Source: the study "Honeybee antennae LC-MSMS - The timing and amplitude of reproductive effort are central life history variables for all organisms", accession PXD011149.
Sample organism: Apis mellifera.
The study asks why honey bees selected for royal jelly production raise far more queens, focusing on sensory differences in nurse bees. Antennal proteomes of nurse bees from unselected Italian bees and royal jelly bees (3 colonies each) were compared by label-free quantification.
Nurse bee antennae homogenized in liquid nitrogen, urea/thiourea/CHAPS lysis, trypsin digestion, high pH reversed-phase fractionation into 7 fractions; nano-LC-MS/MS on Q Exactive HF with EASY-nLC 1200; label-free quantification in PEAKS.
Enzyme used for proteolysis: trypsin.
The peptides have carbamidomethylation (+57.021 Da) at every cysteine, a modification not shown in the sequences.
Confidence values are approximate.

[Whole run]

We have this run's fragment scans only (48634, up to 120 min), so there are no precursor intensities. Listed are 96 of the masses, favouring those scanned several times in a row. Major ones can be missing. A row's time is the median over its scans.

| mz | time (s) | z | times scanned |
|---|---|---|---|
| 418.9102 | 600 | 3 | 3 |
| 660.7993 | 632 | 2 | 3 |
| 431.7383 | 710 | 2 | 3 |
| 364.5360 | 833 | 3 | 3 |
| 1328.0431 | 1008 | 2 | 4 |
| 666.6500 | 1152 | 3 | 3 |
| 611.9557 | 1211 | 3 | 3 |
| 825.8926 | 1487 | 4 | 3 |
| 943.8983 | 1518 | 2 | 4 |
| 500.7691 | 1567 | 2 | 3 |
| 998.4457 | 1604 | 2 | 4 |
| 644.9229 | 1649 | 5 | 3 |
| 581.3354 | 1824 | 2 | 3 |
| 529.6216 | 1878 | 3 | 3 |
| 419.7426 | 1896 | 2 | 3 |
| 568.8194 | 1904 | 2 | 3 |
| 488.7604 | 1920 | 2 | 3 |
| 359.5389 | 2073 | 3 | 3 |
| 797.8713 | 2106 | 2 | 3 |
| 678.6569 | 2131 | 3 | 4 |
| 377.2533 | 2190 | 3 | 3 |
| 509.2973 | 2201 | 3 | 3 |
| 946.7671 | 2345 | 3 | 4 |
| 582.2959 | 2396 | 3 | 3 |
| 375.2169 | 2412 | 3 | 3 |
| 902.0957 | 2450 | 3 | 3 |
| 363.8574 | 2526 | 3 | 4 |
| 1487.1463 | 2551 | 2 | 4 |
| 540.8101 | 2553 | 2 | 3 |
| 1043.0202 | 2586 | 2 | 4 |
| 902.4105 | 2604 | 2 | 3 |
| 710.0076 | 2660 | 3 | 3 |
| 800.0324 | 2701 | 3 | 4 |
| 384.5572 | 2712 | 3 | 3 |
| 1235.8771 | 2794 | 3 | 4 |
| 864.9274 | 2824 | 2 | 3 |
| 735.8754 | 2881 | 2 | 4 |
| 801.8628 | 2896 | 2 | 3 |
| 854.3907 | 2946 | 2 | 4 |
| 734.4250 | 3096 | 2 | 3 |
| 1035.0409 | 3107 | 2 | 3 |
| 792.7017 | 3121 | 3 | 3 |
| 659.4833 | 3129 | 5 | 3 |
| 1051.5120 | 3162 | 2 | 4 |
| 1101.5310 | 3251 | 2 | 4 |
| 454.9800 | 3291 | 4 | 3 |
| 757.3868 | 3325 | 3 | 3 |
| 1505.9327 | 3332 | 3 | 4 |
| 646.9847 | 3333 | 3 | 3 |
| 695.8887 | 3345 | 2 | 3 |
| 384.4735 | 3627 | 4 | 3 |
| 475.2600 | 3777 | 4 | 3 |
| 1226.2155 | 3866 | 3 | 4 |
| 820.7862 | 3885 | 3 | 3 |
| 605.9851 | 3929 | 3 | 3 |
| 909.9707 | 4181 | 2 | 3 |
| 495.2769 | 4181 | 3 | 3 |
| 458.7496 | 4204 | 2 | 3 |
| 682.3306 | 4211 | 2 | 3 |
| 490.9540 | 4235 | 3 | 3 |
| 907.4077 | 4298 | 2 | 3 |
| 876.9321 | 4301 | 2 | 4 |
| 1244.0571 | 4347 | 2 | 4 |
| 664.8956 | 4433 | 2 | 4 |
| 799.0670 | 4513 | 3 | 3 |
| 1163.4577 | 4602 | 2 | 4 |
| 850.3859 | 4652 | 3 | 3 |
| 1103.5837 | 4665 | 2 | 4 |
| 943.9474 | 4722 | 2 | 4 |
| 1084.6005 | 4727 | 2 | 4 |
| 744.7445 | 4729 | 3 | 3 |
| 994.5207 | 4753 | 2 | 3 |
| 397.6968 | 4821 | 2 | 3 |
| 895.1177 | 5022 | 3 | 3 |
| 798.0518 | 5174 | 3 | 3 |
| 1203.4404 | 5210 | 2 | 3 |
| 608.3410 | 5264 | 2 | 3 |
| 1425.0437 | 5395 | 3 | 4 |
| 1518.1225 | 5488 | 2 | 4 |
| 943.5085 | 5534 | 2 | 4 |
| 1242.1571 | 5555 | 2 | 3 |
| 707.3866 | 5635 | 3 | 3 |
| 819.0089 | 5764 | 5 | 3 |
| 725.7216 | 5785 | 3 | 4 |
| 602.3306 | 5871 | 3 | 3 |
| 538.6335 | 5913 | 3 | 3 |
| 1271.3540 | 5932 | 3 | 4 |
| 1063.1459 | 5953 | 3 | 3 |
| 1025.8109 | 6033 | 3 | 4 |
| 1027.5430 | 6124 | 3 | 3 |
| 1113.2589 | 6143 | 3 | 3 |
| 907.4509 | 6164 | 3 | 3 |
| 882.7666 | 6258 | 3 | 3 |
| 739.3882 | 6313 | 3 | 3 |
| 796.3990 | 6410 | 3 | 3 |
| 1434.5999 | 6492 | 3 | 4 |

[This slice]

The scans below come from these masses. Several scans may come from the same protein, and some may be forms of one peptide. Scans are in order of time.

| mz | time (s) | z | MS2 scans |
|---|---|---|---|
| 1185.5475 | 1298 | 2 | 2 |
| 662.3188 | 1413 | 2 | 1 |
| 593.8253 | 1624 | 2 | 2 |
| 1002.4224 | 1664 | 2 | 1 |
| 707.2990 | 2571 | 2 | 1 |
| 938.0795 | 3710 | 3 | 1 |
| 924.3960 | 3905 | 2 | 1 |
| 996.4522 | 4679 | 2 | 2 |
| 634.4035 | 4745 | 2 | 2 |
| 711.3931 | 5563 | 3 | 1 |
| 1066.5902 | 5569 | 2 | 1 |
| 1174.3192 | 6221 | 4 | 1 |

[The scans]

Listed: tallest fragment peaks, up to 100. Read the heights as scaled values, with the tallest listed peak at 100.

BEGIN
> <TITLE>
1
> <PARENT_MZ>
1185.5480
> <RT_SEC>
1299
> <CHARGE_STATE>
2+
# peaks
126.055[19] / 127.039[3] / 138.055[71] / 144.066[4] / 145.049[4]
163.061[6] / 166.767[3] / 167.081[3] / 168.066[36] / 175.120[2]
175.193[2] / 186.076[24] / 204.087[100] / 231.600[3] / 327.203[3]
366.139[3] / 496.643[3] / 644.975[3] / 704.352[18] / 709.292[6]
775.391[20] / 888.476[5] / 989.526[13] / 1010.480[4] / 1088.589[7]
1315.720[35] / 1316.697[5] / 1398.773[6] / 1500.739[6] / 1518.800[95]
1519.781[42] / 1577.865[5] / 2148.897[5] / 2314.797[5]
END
Suggested sequence: no reliable match

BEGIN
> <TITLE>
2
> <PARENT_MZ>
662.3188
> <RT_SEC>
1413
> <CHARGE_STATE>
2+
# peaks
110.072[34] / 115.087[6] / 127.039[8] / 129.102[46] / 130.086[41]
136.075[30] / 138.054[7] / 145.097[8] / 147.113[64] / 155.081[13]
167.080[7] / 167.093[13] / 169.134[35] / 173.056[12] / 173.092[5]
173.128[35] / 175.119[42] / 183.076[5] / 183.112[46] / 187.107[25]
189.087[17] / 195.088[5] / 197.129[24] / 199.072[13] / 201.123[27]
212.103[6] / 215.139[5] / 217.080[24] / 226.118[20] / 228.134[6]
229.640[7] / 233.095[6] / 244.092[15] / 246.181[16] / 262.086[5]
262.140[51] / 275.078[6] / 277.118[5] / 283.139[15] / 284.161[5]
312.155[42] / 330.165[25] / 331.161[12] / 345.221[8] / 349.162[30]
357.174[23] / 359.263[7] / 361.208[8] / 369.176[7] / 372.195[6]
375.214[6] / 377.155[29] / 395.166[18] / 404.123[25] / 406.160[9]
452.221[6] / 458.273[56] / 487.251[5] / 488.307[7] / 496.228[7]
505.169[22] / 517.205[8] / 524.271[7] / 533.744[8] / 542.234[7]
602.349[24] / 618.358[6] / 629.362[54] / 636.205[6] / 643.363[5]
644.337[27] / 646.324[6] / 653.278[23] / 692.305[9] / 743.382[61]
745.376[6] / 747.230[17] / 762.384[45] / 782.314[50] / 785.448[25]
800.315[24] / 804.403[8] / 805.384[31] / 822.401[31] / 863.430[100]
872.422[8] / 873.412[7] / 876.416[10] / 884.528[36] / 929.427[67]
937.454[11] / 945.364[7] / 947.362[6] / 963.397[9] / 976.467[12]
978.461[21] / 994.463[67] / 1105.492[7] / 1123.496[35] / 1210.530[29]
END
Suggested sequence: LSEMTCNELVK 99%
Ions assigned:
129.102	y(1)-H2O
130.086	y(1)-NH3
147.113	y(1)
173.128	a(2)
183.112	b(2)-H2O
201.123	b(2)
246.181	y(2)
312.155	b(3)-H2O
330.165	b(3)
357.174	internal-NEL
359.263	y(3)
404.123	internal-CNE
488.307	y(4)
505.169	internal-TCNE
517.205	internal-CNEL
602.349	y(5)
762.384	y(6)
863.430	y(7)
947.362	b(8)-H2O
976.467	y(8)-H2O
994.463	y(8)
1105.492	y(9)-H2O
1123.496	y(9)
1210.530	y(10)
Looks chimeric with: EAGHFEEYVDK [z=2] - y(2) 262.140, y(3) 361.208, b(4) 395.166, y(4) 524.271, b(5) 542.234, b(7) 800.315, y(7) 929.427

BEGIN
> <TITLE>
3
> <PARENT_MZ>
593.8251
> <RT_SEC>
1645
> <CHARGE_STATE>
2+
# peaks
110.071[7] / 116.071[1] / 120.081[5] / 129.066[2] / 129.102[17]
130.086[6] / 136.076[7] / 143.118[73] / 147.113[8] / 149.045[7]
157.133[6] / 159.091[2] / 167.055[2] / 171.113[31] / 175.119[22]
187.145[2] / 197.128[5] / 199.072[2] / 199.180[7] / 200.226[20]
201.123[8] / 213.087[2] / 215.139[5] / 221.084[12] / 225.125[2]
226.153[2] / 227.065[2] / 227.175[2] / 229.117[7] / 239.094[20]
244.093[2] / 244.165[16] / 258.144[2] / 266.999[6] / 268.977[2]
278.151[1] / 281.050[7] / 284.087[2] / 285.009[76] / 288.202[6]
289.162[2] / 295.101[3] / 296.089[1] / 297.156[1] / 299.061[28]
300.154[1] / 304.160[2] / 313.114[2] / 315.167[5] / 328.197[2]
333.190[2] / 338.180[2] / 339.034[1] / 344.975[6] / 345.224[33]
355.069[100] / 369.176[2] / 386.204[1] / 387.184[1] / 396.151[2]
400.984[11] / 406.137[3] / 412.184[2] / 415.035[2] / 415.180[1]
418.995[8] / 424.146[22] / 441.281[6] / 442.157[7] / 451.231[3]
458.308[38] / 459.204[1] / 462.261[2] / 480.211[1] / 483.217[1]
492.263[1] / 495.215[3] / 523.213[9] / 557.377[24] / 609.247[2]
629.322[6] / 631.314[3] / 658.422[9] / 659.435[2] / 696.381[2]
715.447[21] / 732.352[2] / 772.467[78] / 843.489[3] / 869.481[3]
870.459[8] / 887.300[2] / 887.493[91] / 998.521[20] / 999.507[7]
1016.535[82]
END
Suggested sequence: AVEN(+0.98)GGTVIGLR 99%
Ions assigned:
143.118	a(2)
171.113	b(2)
175.119	y(1)
201.123	internal-TV
229.117	internal-VE
258.144	internal-GTV
288.202	y(2)
300.154	b(3)
315.167	internal-GGTV
328.197	y(3)-NH3
345.224	y(3)
415.180	b(4)
441.281	y(4)-NH3
458.308	y(4)
557.377	y(5)
658.422	y(6)
715.447	y(7)
772.467	y(8)
869.481	y(9)-H2O
870.459	y(9)-NH3
887.493	y(9)
998.521	y(10)-H2O
999.507	y(10)-NH3
1016.535	y(10)

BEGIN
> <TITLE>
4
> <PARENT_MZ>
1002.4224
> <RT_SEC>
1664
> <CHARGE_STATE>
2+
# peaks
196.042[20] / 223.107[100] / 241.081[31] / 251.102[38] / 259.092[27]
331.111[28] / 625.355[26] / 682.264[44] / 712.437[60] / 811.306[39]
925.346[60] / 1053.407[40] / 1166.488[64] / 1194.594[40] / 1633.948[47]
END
Suggested sequence: SYEEESIIQNECNTCK 90%
Ions assigned:
223.107	a(2)
241.081	internal-EE-H2O
251.102	b(2)
259.092	internal-EE
682.264	y(5)
811.306	y(6)
925.346	y(7)
1053.407	y(8)
1166.488	y(9)

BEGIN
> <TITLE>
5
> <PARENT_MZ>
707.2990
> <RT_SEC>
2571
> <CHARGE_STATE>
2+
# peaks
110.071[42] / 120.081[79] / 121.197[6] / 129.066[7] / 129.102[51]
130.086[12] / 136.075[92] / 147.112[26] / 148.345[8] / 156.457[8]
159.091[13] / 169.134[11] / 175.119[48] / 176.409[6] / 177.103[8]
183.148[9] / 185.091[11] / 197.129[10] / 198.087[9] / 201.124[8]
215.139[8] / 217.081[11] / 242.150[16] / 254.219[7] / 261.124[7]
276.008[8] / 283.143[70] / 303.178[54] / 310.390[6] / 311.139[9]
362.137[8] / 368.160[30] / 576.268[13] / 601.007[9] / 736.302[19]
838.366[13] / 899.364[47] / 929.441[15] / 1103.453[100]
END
Suggested sequence: FYGFYCTGDGAR 99%
Ions assigned:
120.081	Imm-F
129.066	internal-GA
136.075	Imm-Y
175.119	y(1)
283.143	a(2)
303.178	y(3)
311.139	b(2)
368.160	b(3)
576.268	y(6)
736.302	y(7)
899.364	y(8)
1103.453	y(10)

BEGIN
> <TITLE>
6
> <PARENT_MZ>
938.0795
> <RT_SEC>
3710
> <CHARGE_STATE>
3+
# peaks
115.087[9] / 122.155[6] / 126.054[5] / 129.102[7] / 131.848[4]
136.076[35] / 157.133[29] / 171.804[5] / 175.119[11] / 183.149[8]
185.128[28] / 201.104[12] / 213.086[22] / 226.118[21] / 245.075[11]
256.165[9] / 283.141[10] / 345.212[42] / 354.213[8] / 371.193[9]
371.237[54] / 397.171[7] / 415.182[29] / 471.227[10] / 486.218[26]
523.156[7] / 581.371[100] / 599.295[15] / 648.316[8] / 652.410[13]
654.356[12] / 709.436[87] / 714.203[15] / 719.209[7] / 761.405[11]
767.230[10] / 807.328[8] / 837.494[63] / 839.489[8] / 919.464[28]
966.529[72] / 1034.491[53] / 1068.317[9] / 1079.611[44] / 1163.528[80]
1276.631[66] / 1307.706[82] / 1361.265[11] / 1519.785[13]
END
Suggested sequence: YDDEDEDEGPQPDPMLEQGAPIPVR 99%
Ions assigned:
136.076	Imm-Y
175.119	y(1)
213.086	internal-PD
226.118	internal-PQ
245.075	internal-DE
354.213	y(3)-NH3
371.237	y(3)
523.156	b(4)
581.371	y(5)
652.410	y(6)
654.356	y(12)^2
709.436	y(7)
767.230	b(6)
837.494	y(8)
966.529	y(9)
1068.317	b(9)
1079.611	y(10)
1307.706	y(12)
1519.785	y(14)
Looks chimeric with: ALADDIIEDGTLTSDPTK [z=2] - b(2) 185.128, b(3) 256.165, y(3) 345.212, b(4) 371.193, b(5) 486.218, b(6) 599.295, y(6) 648.316, y(9) 919.464, y(10) 1034.491, y(11) 1163.528

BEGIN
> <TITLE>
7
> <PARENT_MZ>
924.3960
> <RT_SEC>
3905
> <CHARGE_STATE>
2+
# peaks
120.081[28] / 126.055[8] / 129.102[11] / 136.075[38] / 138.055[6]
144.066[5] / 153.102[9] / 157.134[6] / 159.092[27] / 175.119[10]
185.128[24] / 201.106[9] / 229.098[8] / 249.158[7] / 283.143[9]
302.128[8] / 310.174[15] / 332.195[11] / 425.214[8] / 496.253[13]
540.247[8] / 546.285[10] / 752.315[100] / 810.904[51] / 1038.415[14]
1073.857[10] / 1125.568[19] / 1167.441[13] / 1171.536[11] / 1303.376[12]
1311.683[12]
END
Suggested sequence: IAFYWEGNDPDDYSR 99%
Ions assigned:
120.081	Imm-F
136.075	Imm-Y
157.134	a(2)
159.092	Imm-W
175.119	y(1)
185.128	b(2)
332.195	b(3)
425.214	y(3)
540.247	y(4)
752.315	y(6)
1038.415	y(9)
1167.441	y(10)

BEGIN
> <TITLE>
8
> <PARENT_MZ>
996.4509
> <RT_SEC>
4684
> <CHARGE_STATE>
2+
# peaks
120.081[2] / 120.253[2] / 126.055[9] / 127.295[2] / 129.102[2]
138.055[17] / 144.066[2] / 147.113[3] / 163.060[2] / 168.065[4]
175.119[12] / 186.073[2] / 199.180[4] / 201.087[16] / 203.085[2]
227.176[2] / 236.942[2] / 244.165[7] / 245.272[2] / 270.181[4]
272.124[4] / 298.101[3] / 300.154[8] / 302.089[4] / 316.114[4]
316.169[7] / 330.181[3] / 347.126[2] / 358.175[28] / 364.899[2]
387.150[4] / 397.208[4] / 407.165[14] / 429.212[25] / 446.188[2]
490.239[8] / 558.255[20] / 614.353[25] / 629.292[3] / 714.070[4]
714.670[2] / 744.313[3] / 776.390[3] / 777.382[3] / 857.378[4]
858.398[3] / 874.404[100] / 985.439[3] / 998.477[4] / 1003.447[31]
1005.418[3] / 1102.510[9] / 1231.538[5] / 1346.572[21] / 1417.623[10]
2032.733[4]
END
Suggested sequence: QFVAEADEVEPGTEWER 99%
Ions assigned:
120.081	Imm-F
175.119	y(1)
201.087	internal-AE
272.124	internal-AEA
298.101	internal-EAD-H2O
300.154	internal-VAE
316.114	internal-EAD
358.175	b(3)-NH3
387.150	internal-AEAD
429.212	b(4)-NH3
490.239	y(3)
558.255	b(5)-NH3
629.292	b(6)-NH3
744.313	b(7)-NH3
857.378	y(7)-NH3
874.404	y(7)
985.439	y(8)-H2O
1003.447	y(8)
1102.510	y(9)
1231.538	y(10)
1346.572	y(11)
1417.623	y(12)

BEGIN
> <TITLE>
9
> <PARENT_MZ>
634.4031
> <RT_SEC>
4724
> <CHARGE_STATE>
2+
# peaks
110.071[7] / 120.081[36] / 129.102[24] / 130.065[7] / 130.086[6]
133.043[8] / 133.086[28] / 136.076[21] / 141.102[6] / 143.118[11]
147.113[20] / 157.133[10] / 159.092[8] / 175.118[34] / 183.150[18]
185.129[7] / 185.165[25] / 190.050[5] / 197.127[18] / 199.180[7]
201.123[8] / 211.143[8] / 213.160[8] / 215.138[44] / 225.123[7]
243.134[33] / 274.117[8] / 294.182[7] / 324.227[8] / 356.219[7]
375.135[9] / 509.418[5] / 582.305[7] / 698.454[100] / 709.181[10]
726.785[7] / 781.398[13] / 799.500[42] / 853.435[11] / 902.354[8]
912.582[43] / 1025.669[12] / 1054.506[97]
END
Suggested sequence: ELLLTPILISR 99%
Ions assigned:
175.118	y(1)
215.138	a(2)
225.123	b(2)-H2O
243.134	b(2)
324.227	internal-PIL
356.219	b(3)
698.454	y(6)
799.500	y(7)
912.582	y(8)
1025.669	y(9)

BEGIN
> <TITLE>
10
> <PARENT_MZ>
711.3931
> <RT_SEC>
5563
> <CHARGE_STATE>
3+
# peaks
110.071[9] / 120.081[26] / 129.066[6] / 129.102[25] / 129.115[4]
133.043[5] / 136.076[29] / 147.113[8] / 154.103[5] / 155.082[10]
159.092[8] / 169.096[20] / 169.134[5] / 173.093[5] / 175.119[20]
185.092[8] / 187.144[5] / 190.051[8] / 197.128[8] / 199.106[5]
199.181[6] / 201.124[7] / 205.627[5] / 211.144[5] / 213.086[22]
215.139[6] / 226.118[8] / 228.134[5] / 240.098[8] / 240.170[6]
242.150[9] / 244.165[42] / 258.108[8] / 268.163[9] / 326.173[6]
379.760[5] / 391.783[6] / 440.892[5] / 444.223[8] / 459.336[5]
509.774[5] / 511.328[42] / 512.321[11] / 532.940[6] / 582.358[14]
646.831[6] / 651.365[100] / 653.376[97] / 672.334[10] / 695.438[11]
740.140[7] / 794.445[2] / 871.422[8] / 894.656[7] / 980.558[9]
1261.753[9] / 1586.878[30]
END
Suggested sequence: EQIGPFAQPDIIQLAPGLPK 90%
Ions assigned:
120.081	Imm-F
129.102	y(1)-H2O
147.113	y(1)
226.118	internal-APG
240.098	b(2)-H2O
244.165	y(2)
258.108	b(2)
268.163	internal-IGP
326.173	internal-PDI
444.223	internal-PFAQ
511.328	y(5)
582.358	y(6)
672.334	b(6)
695.438	y(7)
871.422	b(8)
1261.753	y(12)

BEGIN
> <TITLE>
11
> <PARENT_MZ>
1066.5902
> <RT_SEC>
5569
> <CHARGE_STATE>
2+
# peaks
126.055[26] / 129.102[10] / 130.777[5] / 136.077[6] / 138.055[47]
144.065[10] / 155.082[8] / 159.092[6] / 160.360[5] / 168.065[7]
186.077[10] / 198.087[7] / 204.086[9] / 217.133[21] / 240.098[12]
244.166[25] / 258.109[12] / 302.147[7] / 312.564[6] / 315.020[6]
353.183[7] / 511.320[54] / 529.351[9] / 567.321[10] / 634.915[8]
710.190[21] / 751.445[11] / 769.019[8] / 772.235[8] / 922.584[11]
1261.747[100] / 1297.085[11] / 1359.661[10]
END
Same neutral mass as scan 10, at another charge and at about the same time. Recurring here: scan 10's b(2), y(2), y(5) and y(12).
Suggested sequence: EQIGPFAQPDIIQLAPGLPK 60%
Ions assigned:
129.102	y(1)-H2O
155.082	internal-GP
240.098	b(2)-H2O
244.166	y(2)
258.109	b(2)
353.183	b(3)-H2O
511.320	y(5)
1261.747	y(12)

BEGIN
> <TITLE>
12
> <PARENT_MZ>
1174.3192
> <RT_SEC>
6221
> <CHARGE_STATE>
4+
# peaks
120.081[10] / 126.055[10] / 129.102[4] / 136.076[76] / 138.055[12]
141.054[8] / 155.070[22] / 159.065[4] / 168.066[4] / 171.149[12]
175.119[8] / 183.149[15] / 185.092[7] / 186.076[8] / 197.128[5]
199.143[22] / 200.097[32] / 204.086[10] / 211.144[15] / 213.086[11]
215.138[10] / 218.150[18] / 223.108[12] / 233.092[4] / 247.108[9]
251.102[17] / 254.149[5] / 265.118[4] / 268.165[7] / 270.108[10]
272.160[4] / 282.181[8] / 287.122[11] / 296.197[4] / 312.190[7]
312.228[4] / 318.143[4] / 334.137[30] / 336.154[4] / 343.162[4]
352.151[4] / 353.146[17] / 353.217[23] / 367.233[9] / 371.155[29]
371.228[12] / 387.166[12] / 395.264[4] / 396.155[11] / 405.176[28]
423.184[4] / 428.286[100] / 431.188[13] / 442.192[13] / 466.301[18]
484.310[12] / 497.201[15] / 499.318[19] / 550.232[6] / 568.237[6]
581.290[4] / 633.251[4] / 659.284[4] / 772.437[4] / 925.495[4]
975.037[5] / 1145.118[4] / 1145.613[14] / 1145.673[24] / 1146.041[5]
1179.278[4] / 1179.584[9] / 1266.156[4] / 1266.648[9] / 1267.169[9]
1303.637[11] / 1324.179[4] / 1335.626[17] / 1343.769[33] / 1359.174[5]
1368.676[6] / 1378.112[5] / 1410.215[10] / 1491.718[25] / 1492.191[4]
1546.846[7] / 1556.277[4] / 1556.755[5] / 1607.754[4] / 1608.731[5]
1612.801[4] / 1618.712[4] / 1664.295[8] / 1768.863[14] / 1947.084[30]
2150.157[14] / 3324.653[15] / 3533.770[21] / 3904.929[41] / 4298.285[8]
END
Suggested sequence: none found

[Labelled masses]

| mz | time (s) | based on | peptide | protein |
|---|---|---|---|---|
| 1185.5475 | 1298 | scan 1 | unknown | - |
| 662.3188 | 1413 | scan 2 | LSEMTCNELVK | Proteasome subunit alpha type (A0A7M7R359) |
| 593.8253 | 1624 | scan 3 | AVEN(+0.98)GGTVIGLR | Proteasome subunit alpha type (A0A7M7R359) |
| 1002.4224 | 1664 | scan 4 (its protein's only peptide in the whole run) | SYEEESIIQNECNTCK | Hemocytin isoform X1 (A0A7M7GRN2) (rests on one peptide) |
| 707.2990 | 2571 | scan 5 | FYGFYCTGDGAR | acetate--CoA ligase (A0A7M7SNZ2) |
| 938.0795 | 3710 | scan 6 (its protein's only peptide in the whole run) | YDDEDEDEGPQPDPMLEQGAPIPVR | Sodium channel protein (A0A7M7GS97) (rests on one peptide) |
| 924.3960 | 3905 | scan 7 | IAFYWEGNDPDDYSR | acetate--CoA ligase (A0A7M7SNZ2) |
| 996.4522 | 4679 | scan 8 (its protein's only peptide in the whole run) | QFVAEADEVEPGTEWER | Clathrin light chain (A0A7M7GXN7) (rests on one peptide) |
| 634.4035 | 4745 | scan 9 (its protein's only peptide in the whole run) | ELLLTPILISR | Actin-related protein 2/3 complex subunit 4 (A0A7M7FZ01) (rests on one peptide) |
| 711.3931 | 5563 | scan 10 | EQIGPFAQPDIIQLAPGLPK | acetate--CoA ligase (A0A7M7SNZ2) |
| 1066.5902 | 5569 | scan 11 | EQIGPFAQPDIIQLAPGLPK (uncertain) | acetate--CoA ligase (A0A7M7SNZ2), if the peptide is right |
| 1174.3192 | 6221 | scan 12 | unknown | - |

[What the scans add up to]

- Scans 2 and 3: 2 peptides of Proteasome subunit alpha type (408986, A0A7M7R359). These scans cover residues 30-41 and 181-191 of its 254 residues.
- Scans 5, 7 and 10: 3 peptides of acetate--CoA ligase (LOC409624, A0A7M7SNZ2). These scans cover residues 98-112, 529-540 and 622-641 of its 684 residues. Scan 11 may belong here too.